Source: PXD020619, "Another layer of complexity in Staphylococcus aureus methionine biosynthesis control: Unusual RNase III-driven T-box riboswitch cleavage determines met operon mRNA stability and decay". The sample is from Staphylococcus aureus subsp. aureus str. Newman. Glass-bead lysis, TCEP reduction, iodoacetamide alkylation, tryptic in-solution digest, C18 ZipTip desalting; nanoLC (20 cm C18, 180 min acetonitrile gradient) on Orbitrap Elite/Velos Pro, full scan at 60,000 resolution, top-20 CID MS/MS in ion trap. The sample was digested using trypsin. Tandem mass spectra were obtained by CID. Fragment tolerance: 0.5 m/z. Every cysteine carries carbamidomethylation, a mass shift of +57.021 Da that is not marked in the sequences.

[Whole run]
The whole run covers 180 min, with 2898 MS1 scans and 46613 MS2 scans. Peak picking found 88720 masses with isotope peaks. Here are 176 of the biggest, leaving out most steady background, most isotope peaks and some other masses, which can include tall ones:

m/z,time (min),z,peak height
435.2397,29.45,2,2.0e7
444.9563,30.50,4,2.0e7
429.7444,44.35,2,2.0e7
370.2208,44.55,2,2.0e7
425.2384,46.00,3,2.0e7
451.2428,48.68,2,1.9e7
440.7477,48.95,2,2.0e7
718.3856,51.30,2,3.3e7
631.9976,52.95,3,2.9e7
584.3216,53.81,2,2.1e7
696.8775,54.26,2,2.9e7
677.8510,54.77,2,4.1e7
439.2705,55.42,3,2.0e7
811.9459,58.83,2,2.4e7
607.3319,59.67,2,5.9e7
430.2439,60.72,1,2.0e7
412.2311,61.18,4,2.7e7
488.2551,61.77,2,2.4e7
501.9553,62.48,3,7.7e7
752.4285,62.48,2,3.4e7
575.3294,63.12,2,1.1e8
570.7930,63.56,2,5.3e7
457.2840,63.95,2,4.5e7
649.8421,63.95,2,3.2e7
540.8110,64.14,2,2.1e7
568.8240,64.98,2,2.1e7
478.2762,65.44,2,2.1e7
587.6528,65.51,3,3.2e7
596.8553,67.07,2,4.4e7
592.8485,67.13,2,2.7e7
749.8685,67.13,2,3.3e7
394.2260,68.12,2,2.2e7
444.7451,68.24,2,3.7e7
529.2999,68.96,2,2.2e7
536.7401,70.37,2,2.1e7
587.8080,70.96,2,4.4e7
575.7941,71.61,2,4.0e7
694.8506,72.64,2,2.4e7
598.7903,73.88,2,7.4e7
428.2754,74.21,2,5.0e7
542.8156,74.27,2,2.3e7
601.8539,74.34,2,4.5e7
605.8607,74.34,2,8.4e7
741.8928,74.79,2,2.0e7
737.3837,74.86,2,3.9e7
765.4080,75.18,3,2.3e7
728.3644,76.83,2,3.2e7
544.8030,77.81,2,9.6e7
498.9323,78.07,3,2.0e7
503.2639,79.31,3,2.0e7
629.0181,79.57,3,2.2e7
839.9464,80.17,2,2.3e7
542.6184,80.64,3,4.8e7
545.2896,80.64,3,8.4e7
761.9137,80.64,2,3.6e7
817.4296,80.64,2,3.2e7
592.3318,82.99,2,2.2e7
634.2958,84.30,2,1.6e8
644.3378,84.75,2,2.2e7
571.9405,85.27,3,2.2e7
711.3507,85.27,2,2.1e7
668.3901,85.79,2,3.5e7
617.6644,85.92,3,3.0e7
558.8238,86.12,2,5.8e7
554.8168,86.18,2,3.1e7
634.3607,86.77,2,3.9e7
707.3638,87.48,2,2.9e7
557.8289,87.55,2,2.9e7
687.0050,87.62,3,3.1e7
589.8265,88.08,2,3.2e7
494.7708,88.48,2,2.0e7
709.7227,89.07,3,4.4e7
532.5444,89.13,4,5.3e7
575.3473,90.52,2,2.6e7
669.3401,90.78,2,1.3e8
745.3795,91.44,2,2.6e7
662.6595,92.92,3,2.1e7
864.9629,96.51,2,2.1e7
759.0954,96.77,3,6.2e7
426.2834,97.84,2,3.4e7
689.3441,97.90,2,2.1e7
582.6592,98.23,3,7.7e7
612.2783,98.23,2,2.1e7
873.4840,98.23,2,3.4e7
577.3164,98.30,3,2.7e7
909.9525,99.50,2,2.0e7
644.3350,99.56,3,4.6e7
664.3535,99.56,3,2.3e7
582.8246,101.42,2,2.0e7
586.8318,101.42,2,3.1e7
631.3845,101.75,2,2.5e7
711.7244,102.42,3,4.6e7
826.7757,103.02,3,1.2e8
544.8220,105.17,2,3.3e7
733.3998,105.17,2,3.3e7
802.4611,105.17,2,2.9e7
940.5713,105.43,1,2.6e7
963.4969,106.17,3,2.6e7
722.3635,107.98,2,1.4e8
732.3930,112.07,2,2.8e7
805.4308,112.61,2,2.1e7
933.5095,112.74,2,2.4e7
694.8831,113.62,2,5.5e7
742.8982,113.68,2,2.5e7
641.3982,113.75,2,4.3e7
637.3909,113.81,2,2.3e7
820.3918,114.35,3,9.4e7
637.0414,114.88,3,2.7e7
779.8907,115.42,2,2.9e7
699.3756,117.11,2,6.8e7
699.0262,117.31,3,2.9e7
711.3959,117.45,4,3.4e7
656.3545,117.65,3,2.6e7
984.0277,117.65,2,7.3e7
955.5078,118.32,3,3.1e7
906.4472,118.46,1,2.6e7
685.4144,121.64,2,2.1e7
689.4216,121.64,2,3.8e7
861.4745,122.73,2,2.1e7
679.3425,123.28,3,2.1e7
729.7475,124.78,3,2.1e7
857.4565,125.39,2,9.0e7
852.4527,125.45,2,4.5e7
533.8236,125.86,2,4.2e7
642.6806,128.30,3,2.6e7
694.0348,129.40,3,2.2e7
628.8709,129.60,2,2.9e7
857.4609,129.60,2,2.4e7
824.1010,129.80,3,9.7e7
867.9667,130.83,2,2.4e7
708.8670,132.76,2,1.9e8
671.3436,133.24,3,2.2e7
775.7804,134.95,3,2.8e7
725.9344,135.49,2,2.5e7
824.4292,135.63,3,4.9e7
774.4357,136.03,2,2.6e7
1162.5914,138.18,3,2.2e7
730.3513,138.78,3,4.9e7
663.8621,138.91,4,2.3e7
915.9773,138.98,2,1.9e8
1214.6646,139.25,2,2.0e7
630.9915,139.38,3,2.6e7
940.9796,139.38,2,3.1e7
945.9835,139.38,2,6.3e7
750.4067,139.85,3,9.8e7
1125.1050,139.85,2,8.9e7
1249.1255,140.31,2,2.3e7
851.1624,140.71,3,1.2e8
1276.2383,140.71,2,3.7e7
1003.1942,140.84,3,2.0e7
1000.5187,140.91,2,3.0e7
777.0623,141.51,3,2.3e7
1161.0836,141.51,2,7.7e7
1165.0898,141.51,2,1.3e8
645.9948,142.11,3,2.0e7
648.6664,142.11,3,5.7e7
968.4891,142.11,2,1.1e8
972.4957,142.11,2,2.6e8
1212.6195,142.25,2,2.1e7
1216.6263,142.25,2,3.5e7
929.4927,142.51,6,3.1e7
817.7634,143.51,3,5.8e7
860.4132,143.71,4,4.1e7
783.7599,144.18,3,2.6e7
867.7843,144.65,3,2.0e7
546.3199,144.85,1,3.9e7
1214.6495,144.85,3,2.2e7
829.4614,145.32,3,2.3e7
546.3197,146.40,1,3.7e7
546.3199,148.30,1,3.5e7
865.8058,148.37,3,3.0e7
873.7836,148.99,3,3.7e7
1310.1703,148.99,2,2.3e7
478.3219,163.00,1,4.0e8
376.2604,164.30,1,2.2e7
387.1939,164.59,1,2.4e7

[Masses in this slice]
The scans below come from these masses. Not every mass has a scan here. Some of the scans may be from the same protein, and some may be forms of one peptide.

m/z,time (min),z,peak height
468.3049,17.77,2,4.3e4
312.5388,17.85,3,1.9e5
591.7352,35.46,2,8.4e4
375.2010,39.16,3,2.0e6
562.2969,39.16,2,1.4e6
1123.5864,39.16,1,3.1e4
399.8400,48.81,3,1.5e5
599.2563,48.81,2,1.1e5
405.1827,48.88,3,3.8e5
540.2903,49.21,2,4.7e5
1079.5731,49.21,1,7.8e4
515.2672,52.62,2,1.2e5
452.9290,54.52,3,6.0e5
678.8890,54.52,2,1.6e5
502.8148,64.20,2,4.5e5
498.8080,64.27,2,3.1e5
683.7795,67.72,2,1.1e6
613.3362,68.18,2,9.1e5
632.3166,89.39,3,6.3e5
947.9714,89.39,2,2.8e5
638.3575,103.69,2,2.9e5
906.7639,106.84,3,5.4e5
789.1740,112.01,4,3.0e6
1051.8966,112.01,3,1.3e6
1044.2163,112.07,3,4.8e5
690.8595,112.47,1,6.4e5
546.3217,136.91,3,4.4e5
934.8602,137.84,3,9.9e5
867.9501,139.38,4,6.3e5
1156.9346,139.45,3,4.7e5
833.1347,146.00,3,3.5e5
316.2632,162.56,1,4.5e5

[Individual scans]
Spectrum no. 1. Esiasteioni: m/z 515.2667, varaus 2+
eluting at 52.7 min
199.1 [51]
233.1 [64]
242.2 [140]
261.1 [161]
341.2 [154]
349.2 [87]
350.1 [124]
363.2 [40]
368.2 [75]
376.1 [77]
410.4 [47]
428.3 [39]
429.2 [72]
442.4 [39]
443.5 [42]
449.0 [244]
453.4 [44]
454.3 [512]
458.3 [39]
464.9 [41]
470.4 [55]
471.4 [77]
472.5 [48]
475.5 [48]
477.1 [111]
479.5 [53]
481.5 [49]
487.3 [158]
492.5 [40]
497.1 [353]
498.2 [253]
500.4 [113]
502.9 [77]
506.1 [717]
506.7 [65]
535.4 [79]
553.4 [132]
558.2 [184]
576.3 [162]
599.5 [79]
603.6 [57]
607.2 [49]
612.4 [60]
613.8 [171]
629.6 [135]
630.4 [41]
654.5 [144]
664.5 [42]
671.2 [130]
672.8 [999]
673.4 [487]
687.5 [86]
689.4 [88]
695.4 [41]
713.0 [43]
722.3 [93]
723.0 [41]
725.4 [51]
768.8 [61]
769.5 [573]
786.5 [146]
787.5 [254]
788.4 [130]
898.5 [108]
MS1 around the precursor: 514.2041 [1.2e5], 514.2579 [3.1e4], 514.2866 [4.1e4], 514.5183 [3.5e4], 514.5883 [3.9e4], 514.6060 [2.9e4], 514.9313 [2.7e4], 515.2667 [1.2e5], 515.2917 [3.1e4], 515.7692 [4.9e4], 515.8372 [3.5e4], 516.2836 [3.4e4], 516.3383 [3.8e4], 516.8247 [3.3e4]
Likeliest peptide: MEDTVIVGR(+10)
Probability correct: 0.99
Competing matches: none
Fragment annotation: 233.1 is a2, 242.2 is y2, 261.1 is b2, 341.2 is y3, 376.1 is b3, 454.3 is y4, 477.1 is b4, 506.1 is parent-18^2, 535.4 is y5-18, 553.4 is y5, 558.2 is b5-18, 576.3 is b5, 654.5 is y6, 689.4 is b6, 769.5 is y7, 788.4 is b7, 898.5 is y8

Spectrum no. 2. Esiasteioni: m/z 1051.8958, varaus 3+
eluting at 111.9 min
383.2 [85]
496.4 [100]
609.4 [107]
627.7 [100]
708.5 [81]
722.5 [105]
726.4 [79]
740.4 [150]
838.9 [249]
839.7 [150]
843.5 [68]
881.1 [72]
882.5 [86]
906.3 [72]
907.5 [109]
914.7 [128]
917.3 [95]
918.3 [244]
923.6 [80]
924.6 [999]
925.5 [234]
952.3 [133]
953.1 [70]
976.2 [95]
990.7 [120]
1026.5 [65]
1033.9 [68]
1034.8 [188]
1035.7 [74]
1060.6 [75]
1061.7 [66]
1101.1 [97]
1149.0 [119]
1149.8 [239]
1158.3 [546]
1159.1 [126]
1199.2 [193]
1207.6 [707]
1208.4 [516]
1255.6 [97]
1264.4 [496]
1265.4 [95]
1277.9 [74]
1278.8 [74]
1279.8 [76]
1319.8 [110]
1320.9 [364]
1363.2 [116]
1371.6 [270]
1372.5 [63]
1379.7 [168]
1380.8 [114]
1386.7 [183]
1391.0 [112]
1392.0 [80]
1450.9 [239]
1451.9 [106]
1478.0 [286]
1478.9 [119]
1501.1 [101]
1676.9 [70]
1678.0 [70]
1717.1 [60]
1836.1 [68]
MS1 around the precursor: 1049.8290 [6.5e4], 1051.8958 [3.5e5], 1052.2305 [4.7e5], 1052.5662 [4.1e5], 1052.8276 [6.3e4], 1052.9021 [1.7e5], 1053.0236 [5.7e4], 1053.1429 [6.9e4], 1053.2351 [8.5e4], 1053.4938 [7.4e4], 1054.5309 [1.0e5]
Likeliest peptide: ALDLTLLVNDK(+8)DASPTVTAFK(+8)PNTNDEVK(+8)
Probability correct: 0.99
Competing matches: none
Fragment annotation: 383.2 is y3, 496.4 is b5-18, 609.4 is b6-18, 627.7 is b6, 722.5 is b7-18, 740.4 is b7, 838.9 is b16^2 or y15^2, 843.5 is y23^3, 881.1 is y24^3, 882.5 is y16^2, 907.5 is y8-17, 914.7 is y25^3, 918.3 is y17^2, 924.6 is y8, 925.5 is y8+i, 952.3 is y26^3, 990.7 is y27^3, 1034.8 is y19-18^2, 1060.6 is y9, 1101.1 is y20^2, 1158.3 is y21^2, 1207.6 is y10 or y22^2, 1264.4 is y23^2, 1278.8 is y11, 1319.8 is b12, 1320.9 is y24^2, 1371.6 is y25^2, 1379.7 is y12, 1380.8 is y12+i, 1386.7 is b26^2, 1391.0 is b13, 1392.0 is b13+i, 1450.9 is b27^2, 1478.0 is b14, 1676.9 is y15, 1678.0 is y15+i

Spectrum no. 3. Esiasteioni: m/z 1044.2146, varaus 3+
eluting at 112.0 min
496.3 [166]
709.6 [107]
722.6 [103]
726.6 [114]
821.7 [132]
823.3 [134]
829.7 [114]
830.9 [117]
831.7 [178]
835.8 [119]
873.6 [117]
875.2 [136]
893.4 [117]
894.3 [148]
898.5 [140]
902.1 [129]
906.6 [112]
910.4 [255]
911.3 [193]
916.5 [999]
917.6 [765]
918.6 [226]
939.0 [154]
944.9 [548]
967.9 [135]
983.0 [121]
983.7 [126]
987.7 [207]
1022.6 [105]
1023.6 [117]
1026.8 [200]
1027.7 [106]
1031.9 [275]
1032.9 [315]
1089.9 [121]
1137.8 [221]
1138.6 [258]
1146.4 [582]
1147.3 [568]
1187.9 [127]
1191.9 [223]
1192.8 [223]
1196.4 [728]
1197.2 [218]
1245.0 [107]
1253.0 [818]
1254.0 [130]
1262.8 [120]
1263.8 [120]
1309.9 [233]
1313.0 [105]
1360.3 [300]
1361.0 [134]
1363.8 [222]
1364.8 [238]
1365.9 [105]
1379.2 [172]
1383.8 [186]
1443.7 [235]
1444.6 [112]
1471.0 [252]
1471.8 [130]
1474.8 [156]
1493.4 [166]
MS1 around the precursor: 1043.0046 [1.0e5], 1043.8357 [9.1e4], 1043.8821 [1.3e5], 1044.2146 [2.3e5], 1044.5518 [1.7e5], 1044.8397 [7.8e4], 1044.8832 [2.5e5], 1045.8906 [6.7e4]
Relative to scan 2, this peptide measures about 23.04 Da lighter. Moved by the same mass, divided by the ion's charge: that scan's y21^2 to 1146.4, y23^2 to 1253.0, y26^3 to 944.9.
Likeliest peptide: ALDLTLLVN(deam)DKDASPTVTAFKPNTNDEVK
Probability correct: 0.55
Competing matches: ALDLTLLVNDKDASPTVTAFKPNTNDEVK selected as M+1 0.10; ALDLTLLVNDKDASPTVTAFKPNTN(deam)DEVK 0.05
Fragment annotation for the first candidate: 496.3 is b5-18, 722.6 is b7-18, 830.9 is y15^2, 898.5 is y8-18, 910.4 is y17^2, 916.5 is y8, 944.9 is y26^3, 967.9 is y18^2, 1031.9 is y19^2, 1146.4 is y21^2, 1191.9 is y10, 1196.4 is y22^2, 1253.0 is y23^2, 1262.8 is y11, 1263.8 is y11+i, 1363.8 is y12, 1364.8 is y12+i, 1379.2 is b26^2, 1383.8 is b13, 1443.7 is b27^2, 1471.0 is b14, 1471.8 is b14+i

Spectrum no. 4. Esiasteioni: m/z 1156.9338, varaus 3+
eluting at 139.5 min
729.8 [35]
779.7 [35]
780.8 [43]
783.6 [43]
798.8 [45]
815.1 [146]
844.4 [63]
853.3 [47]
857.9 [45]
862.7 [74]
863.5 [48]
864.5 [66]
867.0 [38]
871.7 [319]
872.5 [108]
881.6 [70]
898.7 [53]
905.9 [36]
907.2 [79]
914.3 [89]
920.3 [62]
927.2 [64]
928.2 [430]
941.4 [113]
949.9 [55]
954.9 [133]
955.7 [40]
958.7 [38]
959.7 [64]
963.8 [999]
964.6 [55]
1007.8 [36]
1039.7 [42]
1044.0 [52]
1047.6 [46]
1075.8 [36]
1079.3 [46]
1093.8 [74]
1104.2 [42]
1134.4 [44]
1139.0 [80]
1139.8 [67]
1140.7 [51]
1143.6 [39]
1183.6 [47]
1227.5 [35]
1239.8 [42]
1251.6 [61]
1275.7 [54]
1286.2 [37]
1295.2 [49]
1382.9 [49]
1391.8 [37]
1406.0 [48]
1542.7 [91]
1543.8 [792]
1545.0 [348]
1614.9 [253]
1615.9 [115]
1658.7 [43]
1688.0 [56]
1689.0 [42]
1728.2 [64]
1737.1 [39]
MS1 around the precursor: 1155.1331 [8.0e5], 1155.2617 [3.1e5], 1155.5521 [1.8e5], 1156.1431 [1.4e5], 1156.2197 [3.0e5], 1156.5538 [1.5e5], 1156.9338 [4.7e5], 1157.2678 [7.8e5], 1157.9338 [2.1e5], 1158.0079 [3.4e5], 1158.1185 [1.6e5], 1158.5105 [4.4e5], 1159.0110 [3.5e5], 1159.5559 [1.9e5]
Likeliest peptide: SK(+8)LDFLANAPHQGVAALIAPYEYADFDQFLK(+8)
Probability correct: 0.90
Competing matches: none
Fragment annotation: 779.7 is b15^2, 783.6 is b7, 815.1 is b16^2, 871.7 is b17^2, 928.2 is b18^2, 954.9 is b19-18^2, 963.8 is b19^2, 1093.8 is b21^2, 1134.4 is y20^2, 1239.8 is b23^2, 1543.8 is y12, 1545.0 is y12+i, 1614.9 is y13, 1615.9 is y13+i

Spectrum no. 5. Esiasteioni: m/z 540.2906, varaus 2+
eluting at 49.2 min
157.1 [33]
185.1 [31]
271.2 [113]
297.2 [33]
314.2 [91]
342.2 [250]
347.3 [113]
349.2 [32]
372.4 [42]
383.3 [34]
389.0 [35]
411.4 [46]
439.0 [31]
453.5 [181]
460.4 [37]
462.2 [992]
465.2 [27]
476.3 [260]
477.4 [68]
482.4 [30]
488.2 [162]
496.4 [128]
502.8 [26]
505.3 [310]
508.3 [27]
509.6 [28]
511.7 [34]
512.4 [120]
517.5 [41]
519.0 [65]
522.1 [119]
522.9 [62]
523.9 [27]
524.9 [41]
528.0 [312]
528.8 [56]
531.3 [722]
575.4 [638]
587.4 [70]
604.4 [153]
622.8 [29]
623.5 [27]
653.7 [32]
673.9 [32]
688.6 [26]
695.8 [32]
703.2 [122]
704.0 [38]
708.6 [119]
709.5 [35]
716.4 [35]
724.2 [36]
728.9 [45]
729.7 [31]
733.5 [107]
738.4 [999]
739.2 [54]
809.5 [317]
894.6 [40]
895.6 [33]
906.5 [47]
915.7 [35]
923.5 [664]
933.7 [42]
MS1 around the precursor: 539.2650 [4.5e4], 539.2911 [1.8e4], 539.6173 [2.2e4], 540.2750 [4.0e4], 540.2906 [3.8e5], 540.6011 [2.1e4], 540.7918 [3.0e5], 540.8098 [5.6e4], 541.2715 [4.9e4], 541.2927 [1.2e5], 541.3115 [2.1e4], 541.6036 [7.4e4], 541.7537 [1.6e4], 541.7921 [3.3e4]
Likeliest peptide: GVNAYVETVK
Probability correct: 0.99
Competing matches: none
Fragment annotation: 157.1 is b2, 271.2 is b3, 314.2 is a4, 342.2 is b4, 347.3 is y3, 453.5 is y8-18^2, 462.2 is y8^2, 476.3 is y4, 488.2 is b5-17, 505.3 is b5, 531.3 is parent-18^2, 575.4 is y5, 587.4 is b6-17, 604.4 is b6, 716.4 is b7-17, 733.5 is b7, 738.4 is y6, 809.5 is y7, 923.5 is y8

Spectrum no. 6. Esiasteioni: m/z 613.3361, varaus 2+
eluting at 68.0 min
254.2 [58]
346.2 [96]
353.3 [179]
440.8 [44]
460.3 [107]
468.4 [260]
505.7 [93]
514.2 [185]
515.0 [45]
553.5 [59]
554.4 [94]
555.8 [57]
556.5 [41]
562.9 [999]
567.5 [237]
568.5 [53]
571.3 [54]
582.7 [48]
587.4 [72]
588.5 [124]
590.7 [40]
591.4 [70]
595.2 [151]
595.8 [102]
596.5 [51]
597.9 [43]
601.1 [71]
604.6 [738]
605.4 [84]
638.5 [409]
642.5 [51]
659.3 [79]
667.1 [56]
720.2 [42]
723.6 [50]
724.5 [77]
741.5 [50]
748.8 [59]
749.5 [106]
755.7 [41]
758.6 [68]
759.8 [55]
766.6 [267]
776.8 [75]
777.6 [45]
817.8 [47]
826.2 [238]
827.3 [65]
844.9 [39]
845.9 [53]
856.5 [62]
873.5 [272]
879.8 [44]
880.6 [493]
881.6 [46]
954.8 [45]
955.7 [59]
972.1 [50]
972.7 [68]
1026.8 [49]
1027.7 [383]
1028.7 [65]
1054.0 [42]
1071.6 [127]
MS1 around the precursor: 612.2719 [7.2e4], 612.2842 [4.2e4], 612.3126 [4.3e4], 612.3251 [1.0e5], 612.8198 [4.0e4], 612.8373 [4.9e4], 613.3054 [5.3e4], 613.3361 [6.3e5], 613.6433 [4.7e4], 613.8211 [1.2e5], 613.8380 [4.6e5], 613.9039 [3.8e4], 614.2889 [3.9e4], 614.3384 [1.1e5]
Likeliest peptide: TPFNQAVDVVK(+8)
Probability correct: 0.99
Competing matches: none
Fragment annotation: 254.2 is y2, 346.2 is b3, 353.3 is y3, 440.8 is y8^2, 460.3 is b4, 468.4 is y4, 514.2 is y9^2, 562.9 is y10^2, 567.5 is y5, 568.5 is y5+i, 571.3 is b5-17, 588.5 is b5, 604.6 is parent-18^2, 638.5 is y6, 642.5 is b6-17, 659.3 is b6, 741.5 is b7-17, 749.5 is y7-17, 758.6 is b7, 766.6 is y7, 856.5 is b8-17, 873.5 is b8, 880.6 is y8, 881.6 is y8+i, 1027.7 is y9, 1028.7 is y9+i, 1071.6 is b10

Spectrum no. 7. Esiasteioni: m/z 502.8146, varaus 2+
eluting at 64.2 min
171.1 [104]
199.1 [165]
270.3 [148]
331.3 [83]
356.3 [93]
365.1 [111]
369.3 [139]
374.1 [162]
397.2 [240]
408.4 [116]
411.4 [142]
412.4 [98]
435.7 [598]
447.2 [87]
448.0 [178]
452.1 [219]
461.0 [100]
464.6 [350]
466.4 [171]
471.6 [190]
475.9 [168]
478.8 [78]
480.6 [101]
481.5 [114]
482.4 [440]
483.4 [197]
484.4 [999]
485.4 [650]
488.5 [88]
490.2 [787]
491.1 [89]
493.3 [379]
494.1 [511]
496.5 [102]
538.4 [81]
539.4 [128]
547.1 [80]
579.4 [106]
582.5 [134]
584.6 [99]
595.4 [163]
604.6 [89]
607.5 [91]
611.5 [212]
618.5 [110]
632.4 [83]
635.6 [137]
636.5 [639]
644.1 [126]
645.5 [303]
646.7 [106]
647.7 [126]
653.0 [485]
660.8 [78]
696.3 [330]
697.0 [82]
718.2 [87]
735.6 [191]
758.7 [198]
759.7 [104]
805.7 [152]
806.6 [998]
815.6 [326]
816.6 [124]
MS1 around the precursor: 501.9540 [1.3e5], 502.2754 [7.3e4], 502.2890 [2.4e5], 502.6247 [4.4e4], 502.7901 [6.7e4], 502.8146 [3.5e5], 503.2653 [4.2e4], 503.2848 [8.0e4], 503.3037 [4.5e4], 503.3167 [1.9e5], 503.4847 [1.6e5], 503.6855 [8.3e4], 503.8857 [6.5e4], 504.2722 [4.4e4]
Likeliest peptide: VVAVGLPVDK(+8)
Probability correct: 0.99
Competing matches: none
Fragment annotation: 270.3 is y2 or b3, 369.3 is y3 or b4, 408.4 is b5-18, 466.4 is y4, 494.1 is parent-18^2, 539.4 is b6, 579.4 is y5, 618.5 is b7-18, 636.5 is y6, 735.6 is y7 or b8, 806.6 is y8

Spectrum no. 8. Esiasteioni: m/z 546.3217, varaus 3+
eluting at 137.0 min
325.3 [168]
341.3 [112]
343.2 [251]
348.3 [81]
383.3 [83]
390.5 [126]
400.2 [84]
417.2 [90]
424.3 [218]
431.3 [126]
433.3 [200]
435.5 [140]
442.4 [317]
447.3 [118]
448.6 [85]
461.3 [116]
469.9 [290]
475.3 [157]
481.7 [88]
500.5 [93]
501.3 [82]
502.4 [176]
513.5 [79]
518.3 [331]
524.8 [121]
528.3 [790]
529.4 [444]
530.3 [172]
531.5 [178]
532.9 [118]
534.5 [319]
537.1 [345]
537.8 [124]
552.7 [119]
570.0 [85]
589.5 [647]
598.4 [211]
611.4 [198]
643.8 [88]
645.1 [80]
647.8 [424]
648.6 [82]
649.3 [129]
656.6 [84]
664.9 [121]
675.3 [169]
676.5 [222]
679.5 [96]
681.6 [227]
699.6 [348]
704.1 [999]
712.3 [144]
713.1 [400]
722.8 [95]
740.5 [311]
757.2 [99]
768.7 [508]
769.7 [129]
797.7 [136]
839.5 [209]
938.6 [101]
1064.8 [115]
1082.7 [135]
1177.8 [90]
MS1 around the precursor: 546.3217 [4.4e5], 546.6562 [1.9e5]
Likeliest peptide: LVLDGIEVVGSLVGTR(+10)
Probability correct: 0.99
Competing matches: none
Fragment annotation: 325.3 is y3-18, 343.2 is y3, 424.3 is y4-18 or b4-17, 442.4 is y4, 469.9 is b9^2, 532.9 is b11-18^2, 589.5 is b12-18^2, 598.4 is b12^2, 611.4 is b6, 647.8 is b13^2, 656.6 is y13^2, 676.5 is b14^2, 699.6 is y7, 704.1 is y14-18^2, 713.1 is y14^2, 740.5 is b7, 839.5 is b8, 938.6 is b9, 1082.7 is b11

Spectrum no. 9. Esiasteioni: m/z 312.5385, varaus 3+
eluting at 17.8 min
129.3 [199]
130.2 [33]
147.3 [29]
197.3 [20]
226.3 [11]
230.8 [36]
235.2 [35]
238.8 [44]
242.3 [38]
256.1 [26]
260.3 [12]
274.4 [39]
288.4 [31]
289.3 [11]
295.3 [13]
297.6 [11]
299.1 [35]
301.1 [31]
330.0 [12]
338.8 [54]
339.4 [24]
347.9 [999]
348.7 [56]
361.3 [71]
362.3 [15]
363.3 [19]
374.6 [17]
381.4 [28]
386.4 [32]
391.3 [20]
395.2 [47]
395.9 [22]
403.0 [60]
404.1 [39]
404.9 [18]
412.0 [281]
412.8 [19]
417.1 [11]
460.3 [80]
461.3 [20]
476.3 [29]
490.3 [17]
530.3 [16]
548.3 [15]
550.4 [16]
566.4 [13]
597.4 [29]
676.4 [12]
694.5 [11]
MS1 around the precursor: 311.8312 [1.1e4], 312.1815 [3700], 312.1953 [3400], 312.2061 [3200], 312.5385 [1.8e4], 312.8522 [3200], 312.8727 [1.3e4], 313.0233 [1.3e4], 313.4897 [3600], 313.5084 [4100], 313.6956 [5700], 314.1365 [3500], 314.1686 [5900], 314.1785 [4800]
Likeliest peptide: IKPHVTIK
Probability correct: 0.99
Competing matches: none
Fragment annotation: 129.3 is y1-18, 147.3 is y1, 230.8 is y4^2, 238.8 is b4^2, 288.4 is b5^2, 347.9 is y6^2, 361.3 is y3, 362.3 is y3+i, 412.0 is y7^2, 460.3 is y4, 461.3 is y4+i, 476.3 is b4, 597.4 is y5, 694.5 is y6

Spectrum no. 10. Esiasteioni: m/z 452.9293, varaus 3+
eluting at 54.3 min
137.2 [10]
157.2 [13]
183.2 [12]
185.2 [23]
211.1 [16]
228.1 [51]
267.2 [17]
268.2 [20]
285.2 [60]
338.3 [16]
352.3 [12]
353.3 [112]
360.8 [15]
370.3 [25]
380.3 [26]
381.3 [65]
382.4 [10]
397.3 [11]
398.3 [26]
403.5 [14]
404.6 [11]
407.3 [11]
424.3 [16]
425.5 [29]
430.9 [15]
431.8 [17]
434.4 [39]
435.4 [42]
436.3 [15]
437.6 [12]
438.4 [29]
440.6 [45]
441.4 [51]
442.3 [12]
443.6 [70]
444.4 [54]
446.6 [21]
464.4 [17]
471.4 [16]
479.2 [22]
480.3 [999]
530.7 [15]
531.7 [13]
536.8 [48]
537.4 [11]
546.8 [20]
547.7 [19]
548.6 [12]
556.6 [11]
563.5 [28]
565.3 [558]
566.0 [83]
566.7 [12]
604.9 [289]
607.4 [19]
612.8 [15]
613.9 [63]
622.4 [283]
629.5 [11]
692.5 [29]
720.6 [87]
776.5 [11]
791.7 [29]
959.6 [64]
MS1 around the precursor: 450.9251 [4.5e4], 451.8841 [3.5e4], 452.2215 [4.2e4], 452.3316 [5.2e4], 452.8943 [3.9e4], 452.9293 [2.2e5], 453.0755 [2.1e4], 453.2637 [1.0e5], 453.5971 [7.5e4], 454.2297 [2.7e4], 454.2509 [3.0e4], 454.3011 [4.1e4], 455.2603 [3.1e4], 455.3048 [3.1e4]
Likeliest peptide: INGIPAVEVHATK(+8)
Probability correct: 0.99
Competing matches: none
Fragment annotation: 228.1 is b2, 268.2 is b3-17, 285.2 is b3, 370.3 is a4, 380.3 is b4-18, 381.3 is b4-17, 382.4 is b4-17+i, 398.3 is b4, 438.4 is b9-18^2, 480.3 is y9^2, 536.8 is y10^2, 563.5 is y5, 565.3 is y11^2, 622.4 is y12^2, 692.5 is y6, 791.7 is y7, 959.6 is y9

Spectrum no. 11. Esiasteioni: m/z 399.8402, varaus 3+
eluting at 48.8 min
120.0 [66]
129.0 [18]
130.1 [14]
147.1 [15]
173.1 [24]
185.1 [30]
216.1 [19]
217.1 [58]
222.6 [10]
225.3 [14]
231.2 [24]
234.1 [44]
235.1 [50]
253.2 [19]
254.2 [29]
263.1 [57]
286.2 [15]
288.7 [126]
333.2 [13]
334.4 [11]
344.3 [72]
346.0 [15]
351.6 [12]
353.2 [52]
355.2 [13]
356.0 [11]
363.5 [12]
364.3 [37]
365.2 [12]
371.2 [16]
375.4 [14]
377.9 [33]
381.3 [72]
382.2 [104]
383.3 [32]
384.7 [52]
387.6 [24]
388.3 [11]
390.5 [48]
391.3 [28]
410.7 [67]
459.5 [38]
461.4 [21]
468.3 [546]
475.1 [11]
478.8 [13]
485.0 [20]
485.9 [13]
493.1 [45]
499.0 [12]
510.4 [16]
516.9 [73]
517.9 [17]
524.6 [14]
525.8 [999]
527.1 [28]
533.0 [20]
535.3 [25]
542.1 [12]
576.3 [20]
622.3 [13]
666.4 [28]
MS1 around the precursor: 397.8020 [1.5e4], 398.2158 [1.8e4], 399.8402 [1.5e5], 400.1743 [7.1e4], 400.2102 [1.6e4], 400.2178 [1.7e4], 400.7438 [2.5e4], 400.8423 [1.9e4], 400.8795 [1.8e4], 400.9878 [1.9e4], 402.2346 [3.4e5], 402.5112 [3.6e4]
Likeliest peptide: FDDDEDKWK
Probability correct: 0.99
Competing matches: none
Fragment annotation: 235.1 is a2, 263.1 is b2, 288.7 is y4^2, 353.2 is y5^2, 410.7 is y6^2, 461.4 is y3, 468.3 is y7^2, 493.1 is b4, 525.8 is y8^2

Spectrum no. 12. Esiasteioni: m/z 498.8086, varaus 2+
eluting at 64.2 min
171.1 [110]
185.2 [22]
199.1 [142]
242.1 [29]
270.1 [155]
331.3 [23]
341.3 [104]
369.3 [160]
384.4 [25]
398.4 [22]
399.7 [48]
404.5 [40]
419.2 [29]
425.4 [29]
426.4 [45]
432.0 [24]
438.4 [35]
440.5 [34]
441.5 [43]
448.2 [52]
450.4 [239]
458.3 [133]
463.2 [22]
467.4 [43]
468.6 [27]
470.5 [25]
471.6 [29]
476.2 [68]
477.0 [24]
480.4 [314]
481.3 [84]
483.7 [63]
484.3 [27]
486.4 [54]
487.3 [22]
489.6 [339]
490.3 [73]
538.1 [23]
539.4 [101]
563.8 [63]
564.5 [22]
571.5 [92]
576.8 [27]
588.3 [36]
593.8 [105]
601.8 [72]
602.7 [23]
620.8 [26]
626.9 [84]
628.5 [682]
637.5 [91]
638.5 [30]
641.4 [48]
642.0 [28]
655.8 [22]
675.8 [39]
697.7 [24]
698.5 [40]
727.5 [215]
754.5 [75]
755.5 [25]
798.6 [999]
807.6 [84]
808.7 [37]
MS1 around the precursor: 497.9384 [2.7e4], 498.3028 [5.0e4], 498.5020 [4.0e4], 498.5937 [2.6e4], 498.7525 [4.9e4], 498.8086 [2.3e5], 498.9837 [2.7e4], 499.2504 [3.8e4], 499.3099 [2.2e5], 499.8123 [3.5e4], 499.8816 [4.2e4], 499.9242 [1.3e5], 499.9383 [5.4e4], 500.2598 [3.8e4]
Compared with scan 7, this peptide measures about 8.01 Da lighter. Shared peaks include that scan's b6. Moved by the same mass: scan 7's y4 to 458.3, y5 to 571.5, y6 to 628.5, y8 to 798.6.
Likeliest peptide: VVAVGLPVDK
Probability correct: 0.99
Competing matches: none
Fragment annotation: 171.1 is a2, 199.1 is b2, 270.1 is b3, 341.3 is a4, 369.3 is b4, 426.4 is b5, 458.3 is y4, 489.6 is parent-18^2, 539.4 is b6, 571.5 is y5, 628.5 is y6, 727.5 is y7, 798.6 is y8

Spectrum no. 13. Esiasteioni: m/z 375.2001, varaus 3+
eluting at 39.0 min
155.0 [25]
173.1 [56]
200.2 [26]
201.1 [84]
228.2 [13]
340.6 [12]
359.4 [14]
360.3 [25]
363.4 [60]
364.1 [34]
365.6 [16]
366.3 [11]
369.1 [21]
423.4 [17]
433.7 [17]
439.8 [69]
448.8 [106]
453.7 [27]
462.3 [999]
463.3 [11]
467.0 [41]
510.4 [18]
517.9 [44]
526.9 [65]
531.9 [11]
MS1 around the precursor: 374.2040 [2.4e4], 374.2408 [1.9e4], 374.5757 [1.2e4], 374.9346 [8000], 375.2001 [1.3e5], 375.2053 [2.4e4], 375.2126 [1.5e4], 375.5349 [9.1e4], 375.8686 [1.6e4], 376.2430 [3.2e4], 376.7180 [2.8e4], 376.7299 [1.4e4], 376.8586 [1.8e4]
Likeliest peptide: AEGFNHVIAR(+10)
Probability correct: 0.99
Competing matches: none
Fragment annotation: 173.1 is a2, 201.1 is b2, 360.3 is y6^2, 462.3 is y8^2, 517.9 is y9-18^2, 526.9 is y9^2

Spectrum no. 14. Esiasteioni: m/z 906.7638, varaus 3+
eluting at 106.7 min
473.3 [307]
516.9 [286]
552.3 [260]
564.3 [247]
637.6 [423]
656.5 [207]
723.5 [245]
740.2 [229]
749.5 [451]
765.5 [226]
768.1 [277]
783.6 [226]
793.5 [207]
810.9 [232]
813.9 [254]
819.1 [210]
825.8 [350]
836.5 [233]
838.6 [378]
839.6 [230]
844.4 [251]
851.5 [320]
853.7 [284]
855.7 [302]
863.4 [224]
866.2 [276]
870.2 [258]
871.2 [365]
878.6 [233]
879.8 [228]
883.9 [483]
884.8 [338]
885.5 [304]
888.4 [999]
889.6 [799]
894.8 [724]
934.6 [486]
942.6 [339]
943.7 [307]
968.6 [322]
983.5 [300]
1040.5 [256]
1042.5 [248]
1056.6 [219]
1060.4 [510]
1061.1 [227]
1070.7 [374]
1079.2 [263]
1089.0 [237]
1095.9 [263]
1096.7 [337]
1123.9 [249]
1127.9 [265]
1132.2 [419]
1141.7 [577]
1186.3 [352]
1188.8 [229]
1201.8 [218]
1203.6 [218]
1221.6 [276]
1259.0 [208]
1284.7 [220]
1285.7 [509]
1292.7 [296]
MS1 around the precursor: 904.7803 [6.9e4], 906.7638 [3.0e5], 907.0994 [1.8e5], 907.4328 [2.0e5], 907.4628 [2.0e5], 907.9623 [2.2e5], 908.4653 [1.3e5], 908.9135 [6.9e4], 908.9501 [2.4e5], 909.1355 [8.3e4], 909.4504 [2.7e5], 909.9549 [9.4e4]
Likeliest peptide: TIDELK(+8)DNGFWVAGTEANNATDYR(+10)
Probability correct: 0.90
Competing matches: none
Fragment annotation: 564.3 is y4, 749.5 is y6, 863.4 is y7 or y15^2, 934.6 is y8, 1042.5 is b19^2, 1141.7 is b10, 1186.3 is b22^2, 1203.6 is y11-18, 1221.6 is y11, 1292.7 is y12

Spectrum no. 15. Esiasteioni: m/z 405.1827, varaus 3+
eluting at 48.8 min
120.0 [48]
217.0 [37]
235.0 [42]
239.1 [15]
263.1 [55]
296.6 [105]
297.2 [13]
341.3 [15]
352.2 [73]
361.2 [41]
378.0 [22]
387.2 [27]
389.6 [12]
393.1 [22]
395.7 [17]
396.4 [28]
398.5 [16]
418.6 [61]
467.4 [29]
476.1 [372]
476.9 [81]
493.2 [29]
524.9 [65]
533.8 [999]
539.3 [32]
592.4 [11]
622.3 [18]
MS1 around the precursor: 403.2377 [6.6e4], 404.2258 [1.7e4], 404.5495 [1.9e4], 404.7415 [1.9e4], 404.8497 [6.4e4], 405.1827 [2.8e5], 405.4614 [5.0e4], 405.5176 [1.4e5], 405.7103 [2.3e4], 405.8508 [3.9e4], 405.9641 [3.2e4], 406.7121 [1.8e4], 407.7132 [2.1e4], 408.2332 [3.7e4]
Against scan 11, this peptide measures about 16.03 Da heavier. Shared peaks include scan 11's b2 and b4. Shifted by that mass, divided by the ion's charge: that scan's y4^2 to 296.6, y6^2 to 418.6, y7^2 to 476.1, y8^2 to 533.8.
Likeliest peptide: FDDDEDK(+8)WK(+8)
Probability correct: 0.99
Competing matches: none
Fragment annotation: 235.0 is a2, 263.1 is b2, 296.6 is y4^2, 352.2 is y5-18^2, 378.0 is b3, 418.6 is y6^2, 467.4 is y7-18^2, 476.1 is y7^2, 493.2 is b4, 533.8 is y8^2, 592.4 is y4

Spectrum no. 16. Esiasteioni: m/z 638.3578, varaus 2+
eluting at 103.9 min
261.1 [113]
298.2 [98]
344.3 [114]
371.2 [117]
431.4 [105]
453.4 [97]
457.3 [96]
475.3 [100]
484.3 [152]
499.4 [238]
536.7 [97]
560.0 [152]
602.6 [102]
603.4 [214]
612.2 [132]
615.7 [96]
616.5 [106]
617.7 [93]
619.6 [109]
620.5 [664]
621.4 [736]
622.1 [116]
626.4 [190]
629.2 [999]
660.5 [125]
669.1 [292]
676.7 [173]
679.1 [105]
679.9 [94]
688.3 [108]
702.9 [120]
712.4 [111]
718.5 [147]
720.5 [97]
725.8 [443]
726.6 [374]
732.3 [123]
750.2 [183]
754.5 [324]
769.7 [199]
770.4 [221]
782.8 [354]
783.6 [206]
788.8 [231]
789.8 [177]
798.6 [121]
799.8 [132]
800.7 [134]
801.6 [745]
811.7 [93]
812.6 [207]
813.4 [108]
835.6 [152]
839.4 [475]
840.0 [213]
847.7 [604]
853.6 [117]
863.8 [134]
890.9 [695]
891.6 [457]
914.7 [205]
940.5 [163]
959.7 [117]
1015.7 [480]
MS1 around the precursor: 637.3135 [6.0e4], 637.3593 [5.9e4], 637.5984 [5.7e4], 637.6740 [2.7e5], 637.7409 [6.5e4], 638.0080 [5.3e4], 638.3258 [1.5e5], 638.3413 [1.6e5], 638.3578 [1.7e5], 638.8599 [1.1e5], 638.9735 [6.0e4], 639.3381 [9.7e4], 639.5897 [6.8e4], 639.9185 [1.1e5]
Likeliest peptide: METIGSIIYLK(+8)
Probability correct: 0.98
Competing matches: none
Fragment annotation: 261.1 is b2, 344.3 is b3-18, 431.4 is y3, 457.3 is b4-18, 475.3 is b4, 629.2 is parent-18^2, 732.3 is b7, 801.6 is y7, 914.7 is y8, 1015.7 is y9

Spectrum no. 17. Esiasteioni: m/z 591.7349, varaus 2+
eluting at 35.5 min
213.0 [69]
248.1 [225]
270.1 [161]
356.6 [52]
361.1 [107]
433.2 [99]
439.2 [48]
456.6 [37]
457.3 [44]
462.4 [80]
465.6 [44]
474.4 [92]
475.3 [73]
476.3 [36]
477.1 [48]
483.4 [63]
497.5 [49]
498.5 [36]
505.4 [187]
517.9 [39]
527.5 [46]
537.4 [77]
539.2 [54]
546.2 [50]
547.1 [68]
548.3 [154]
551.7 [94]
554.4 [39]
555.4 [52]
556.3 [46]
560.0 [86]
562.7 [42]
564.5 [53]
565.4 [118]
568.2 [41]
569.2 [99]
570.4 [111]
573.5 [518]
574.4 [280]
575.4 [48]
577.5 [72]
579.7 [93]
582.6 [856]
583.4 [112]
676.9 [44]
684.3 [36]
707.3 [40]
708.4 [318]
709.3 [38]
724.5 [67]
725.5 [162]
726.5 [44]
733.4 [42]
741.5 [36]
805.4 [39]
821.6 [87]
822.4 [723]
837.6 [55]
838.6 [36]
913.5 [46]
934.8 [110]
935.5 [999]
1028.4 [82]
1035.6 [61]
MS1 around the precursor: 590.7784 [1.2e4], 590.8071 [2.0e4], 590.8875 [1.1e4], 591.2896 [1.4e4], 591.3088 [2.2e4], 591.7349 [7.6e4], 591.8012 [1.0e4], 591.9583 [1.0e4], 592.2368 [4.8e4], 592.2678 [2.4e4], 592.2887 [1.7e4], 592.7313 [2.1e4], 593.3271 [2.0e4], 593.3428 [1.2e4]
Likeliest peptide: SCLNDCYDK(+8)
Probability correct: 0.99
Competing matches: none
Fragment annotation: 248.1 is b2, 270.1 is y2, 361.1 is b3, 433.2 is y3, 457.3 is b4-18, 548.3 is y8^2, 582.6 is parent-18^2, 708.4 is y5, 709.3 is y5+i, 733.4 is b6-17, 822.4 is y6, 913.5 is b7, 935.5 is y7, 1028.4 is b8

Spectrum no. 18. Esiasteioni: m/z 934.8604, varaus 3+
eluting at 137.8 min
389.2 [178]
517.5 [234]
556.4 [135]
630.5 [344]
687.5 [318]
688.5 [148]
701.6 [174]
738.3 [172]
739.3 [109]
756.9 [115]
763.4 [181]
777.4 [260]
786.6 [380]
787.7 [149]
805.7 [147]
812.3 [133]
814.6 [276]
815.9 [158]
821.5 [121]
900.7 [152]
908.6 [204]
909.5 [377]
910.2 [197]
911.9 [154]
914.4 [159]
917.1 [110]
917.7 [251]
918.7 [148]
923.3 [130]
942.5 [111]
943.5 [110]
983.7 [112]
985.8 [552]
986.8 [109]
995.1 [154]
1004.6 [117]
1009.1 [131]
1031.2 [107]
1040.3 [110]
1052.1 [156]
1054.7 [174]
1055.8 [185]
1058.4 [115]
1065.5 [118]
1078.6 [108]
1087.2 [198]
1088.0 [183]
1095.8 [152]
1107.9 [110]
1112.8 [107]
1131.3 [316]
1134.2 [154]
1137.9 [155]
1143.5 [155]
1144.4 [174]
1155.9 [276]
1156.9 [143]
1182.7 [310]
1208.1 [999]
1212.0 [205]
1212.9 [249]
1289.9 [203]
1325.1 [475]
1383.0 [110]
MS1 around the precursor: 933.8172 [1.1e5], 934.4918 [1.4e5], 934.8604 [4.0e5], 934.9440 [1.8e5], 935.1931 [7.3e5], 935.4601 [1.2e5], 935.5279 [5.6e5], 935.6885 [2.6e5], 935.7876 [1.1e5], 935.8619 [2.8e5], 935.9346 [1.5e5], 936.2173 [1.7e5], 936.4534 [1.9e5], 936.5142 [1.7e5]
Likeliest peptide: VSNVK(+8)PGQWLGVFGIGGLGNLALQYAK(+8)
Probability correct: 0.99
Competing matches: none
Fragment annotation: 517.5 is y4, 630.5 is y5, 701.6 is y6, 814.6 is y7, 909.5 is b18^2, 985.8 is y9, 986.8 is y9+i, 1004.6 is b9, 1134.2 is y22^2, 1137.9 is y11-18, 1155.9 is y11, 1156.9 is y11+i, 1208.1 is b24^2, 1212.9 is y12, 1325.1 is b26^2, 1383.0 is y14

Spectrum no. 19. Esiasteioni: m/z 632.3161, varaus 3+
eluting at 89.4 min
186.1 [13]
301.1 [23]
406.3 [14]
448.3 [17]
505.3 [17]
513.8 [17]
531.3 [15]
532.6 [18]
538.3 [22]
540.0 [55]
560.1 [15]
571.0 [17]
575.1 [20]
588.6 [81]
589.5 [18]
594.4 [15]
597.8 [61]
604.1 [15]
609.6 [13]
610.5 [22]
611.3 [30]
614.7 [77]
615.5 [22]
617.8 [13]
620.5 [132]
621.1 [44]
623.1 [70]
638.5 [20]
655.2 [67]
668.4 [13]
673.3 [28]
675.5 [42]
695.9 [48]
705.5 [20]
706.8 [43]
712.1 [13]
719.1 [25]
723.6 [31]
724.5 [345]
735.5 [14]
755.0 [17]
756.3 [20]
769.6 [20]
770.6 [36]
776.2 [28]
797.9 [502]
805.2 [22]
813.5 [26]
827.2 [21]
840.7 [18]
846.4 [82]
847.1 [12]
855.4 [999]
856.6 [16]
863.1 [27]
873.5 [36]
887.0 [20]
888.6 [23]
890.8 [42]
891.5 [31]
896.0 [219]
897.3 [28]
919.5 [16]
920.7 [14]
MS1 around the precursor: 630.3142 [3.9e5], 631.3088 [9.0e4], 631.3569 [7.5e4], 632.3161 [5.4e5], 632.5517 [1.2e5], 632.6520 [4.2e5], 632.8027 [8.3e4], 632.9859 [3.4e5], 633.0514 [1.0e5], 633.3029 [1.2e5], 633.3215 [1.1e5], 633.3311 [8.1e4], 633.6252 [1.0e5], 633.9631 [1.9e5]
Likeliest peptide: NADFGDVTGVTLGHEGIGK(+8)
Probability correct: 0.99
Competing matches: none
Fragment annotation: 301.1 is b3, 538.3 is y11^2, 588.6 is y18-18^3 or y12^2, 620.5 is b6, 695.9 is y14^2, 724.5 is y15^2, 797.9 is y16^2, 846.4 is y17-18^2, 855.4 is y17^2

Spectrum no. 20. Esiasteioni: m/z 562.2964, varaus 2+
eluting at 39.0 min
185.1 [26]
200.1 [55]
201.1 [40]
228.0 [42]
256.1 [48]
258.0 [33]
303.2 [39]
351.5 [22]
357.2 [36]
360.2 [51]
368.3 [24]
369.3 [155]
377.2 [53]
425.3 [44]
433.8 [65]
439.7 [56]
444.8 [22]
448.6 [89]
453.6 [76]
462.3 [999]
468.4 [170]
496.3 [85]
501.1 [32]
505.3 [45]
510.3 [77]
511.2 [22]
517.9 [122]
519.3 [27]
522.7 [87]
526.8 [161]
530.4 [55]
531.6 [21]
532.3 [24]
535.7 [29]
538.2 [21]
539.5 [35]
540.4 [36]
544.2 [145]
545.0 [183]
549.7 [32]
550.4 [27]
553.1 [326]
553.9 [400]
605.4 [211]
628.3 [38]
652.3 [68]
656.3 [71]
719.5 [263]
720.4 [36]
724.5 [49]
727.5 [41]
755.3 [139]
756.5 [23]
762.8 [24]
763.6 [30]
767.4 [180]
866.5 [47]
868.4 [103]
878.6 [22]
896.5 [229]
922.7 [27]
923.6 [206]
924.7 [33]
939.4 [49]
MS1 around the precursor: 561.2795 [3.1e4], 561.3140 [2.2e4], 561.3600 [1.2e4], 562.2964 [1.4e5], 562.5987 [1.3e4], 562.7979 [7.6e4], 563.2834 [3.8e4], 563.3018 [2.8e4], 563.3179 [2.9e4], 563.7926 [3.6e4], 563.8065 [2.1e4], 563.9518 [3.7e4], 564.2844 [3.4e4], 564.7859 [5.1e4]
Same neutral mass as scan 13, in a different charge state and at about the same time. Shared peaks include scan 13's y6^2, y8^2 and y9^2.
Likeliest peptide: AEGFNHVIAR(+10)
Probability correct: 0.99
Competing matches: none
Fragment annotation: 185.1 is y1, 256.1 is y2, 258.0 is b3, 303.2 is y5^2, 360.2 is y6^2, 369.3 is y3, 377.2 is a4, 433.8 is y7^2, 462.3 is y8^2, 468.4 is y4, 517.9 is y9-18^2, 519.3 is b5, 526.8 is y9^2, 553.1 is parent-18^2, 605.4 is y5, 628.3 is a6, 656.3 is b6, 719.5 is y6, 720.4 is y6+i, 755.3 is b7, 756.5 is b7+i, 866.5 is y7, 868.4 is b8, 923.6 is y8, 924.7 is y8+i, 939.4 is b9

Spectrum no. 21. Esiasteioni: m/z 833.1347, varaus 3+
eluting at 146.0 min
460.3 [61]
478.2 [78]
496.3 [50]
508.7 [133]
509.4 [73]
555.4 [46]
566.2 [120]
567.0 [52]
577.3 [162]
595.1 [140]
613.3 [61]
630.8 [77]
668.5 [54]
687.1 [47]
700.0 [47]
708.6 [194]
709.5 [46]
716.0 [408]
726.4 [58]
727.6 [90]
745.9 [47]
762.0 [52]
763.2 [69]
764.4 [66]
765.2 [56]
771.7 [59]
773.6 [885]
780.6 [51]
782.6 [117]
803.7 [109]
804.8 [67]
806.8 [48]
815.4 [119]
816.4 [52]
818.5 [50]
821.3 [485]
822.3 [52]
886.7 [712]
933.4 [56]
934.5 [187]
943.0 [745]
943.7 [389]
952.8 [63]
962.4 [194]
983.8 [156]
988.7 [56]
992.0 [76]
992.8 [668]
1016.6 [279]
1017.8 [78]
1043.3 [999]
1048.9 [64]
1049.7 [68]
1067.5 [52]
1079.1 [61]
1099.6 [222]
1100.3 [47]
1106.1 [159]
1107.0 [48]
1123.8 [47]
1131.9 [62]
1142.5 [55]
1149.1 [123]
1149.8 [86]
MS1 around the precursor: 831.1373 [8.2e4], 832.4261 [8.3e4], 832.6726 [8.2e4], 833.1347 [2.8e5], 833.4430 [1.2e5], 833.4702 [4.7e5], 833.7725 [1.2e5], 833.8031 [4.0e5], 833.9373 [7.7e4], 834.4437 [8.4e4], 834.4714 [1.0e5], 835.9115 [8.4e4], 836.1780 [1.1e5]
Likeliest peptide: EGLLTVLILDGLEDPHNLGSILR(+10)
Probability correct: 0.99
Competing matches: none
Fragment annotation: 496.3 is b5-18, 508.7 is y9^2, 555.4 is y5, 566.2 is y10^2, 613.3 is b6, 630.8 is y11^2, 668.5 is y6, 716.0 is y13^2, 726.4 is b7, 773.6 is y14^2, 782.6 is y7, 886.7 is y16^2, 943.0 is y17^2, 952.8 is b9, 992.8 is y18^2, 1016.6 is y9, 1017.8 is y9+i, 1043.3 is y19^2, 1099.6 is y20^2

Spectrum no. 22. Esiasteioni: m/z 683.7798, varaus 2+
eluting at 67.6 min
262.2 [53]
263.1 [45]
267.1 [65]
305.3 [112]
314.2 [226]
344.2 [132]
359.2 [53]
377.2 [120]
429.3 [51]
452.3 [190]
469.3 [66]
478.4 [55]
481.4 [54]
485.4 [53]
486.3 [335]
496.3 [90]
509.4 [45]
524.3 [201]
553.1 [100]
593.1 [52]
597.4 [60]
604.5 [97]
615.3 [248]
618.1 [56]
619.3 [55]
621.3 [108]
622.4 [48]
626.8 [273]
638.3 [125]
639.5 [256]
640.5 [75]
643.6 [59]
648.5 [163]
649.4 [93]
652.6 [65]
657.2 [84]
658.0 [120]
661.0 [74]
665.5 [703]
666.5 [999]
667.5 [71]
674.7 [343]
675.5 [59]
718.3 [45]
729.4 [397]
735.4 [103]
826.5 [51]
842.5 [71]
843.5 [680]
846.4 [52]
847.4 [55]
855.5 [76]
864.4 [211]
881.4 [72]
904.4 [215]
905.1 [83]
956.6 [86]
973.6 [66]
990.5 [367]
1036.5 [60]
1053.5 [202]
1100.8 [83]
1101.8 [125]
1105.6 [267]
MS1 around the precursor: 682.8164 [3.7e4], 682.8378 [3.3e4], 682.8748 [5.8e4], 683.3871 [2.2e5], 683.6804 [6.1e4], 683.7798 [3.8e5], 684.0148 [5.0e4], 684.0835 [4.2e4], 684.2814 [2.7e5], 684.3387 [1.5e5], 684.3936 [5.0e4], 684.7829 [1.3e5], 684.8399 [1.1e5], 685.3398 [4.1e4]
Likeliest peptide: GGFDFNNEGDER(+10)
Probability correct: 0.99
Competing matches: none
Fragment annotation: 262.2 is b3, 314.2 is y2, 359.2 is b4-18, 377.2 is b4, 429.3 is y3, 469.3 is y4-17, 486.3 is y4, 496.3 is a5, 524.3 is b5, 597.4 is y5-18, 615.3 is y5, 621.3 is b6-17, 622.4 is b6-17+i, 626.8 is y10^2, 638.3 is b6, 674.7 is parent-18^2, 729.4 is y6, 735.4 is b7-17, 843.5 is y7, 864.4 is b8-17, 881.4 is b8, 973.6 is y8-17, 990.5 is y8, 1036.5 is b10-17, 1053.5 is b10, 1105.6 is y9

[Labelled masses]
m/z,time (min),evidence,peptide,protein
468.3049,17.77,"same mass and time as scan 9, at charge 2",IKPHVTIK,NWMN_0885 (or a close relative)
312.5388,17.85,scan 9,IKPHVTIK,NWMN_0885 (or a close relative)
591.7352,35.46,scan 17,SCLNDCYDK(+8),"6-phosphogluconate dehydrogenase, decarboxylating (A0A0H3KID5)"
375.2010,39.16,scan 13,AEGFNHVIAR(+10),"Aminotransferase, class V (A0A0H3K8Z8)"
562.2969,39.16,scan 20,AEGFNHVIAR(+10),"Aminotransferase, class V (A0A0H3K8Z8)"
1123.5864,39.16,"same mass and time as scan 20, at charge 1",AEGFNHVIAR(+10),"Aminotransferase, class V (A0A0H3K8Z8)"
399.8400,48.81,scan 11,FDDDEDKWK,NWMN_0885 (or a close relative)
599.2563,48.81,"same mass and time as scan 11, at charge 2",FDDDEDKWK,NWMN_0885 (or a close relative)
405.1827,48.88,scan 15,FDDDEDK(+8)WK(+8),NWMN_0885 (or a close relative)
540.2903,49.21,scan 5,GVNAYVETVK,"Aminotransferase, class V (A0A0H3K8Z8)"
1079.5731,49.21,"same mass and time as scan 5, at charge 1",GVNAYVETVK,"Aminotransferase, class V (A0A0H3K8Z8)"
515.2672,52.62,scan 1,MEDTVIVGR(+10),NWMN_0494 (or a close relative)
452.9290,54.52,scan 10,INGIPAVEVHATK(+8),NWMN_0885 (or a close relative)
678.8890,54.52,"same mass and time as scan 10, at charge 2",INGIPAVEVHATK(+8),NWMN_0885 (or a close relative)
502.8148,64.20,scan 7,VVAVGLPVDK(+8),adh
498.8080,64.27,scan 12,VVAVGLPVDK,adh
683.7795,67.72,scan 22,GGFDFNNEGDER(+10),"6-phosphogluconate dehydrogenase, decarboxylating (A0A0H3KID5)"
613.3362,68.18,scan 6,TPFNQAVDVVK(+8),adh
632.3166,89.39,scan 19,NADFGDVTGVTLGHEGIGK(+8),adh
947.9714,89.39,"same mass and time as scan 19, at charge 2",NADFGDVTGVTLGHEGIGK(+8),adh
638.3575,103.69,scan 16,METIGSIIYLK(+8),Uncharacterized protein (A0A0H3KJ09)
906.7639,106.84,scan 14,TIDELK(+8)DNGFWVAGTEANNATDYR(+10),NWMN_0494 (or a close relative)
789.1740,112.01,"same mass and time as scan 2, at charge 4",ALDLTLLVNDK(+8)DASPTVTAFK(+8)PNTNDEVK(+8),"Aminotransferase, class V (A0A0H3K8Z8)"
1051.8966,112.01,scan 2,ALDLTLLVNDK(+8)DASPTVTAFK(+8)PNTNDEVK(+8),"Aminotransferase, class V (A0A0H3K8Z8)"
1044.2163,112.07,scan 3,ALDLTLLVN(deam)DKDASPTVTAFKPNTNDEVK (uncertain),"Aminotransferase, class V (A0A0H3K8Z8), if the peptide is right"
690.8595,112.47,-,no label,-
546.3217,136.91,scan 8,LVLDGIEVVGSLVGTR(+10),adh
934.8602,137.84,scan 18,VSNVK(+8)PGQWLGVFGIGGLGNLALQYAK(+8),adh
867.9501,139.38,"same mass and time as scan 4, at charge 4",SK(+8)LDFLANAPHQGVAALIAPYEYADFDQFLK(+8),NWMN_0494 (or a close relative)
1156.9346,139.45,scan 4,SK(+8)LDFLANAPHQGVAALIAPYEYADFDQFLK(+8),NWMN_0494 (or a close relative)
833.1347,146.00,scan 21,EGLLTVLILDGLEDPHNLGSILR(+10),NWMN_0494
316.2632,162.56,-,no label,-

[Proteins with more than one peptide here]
- Scans 1, 4, 14 and 21: 4 peptides of Putative TrmH family tRNA/rRNA methyltransferase (NWMN_0494, Q9AGT0). These scans cover residues 1-9, 56-86, 92-114 and 160-183 of its 248 residues. 3 of the peptides could also come from a close relative.
- Scans 2, 5, 13 and 20: 3 peptides of Aminotransferase, class V (NWMN_1616, A0A0H3K8Z8). These scans cover residues 251-270 and 284-312 of its 386 residues. Scan 3 may belong here too.
- Scans 6, 7, 8, 12, 18 and 19: 5 peptides of Alcohol dehydrogenase (adh, Q99W07). These scans cover residues 45-63, 156-182, 242-252, 257-266 and 274-289 of its 336 residues.
- Scans 9, 10, 11 and 15: 3 peptides of Putative phosphoesterase NWMN_0885 (NWMN_0885, A6QFM5). These scans cover residues 31-38, 59-71 and 153-161 of its 169 residues. Each could also come from a close relative.
- Scans 17 and 22: 2 peptides of 6-phosphogluconate dehydrogenase, decarboxylating (NWMN_2201, A0A0H3KID5). These scans cover residues 45-56 and 167-175 of its 360 residues.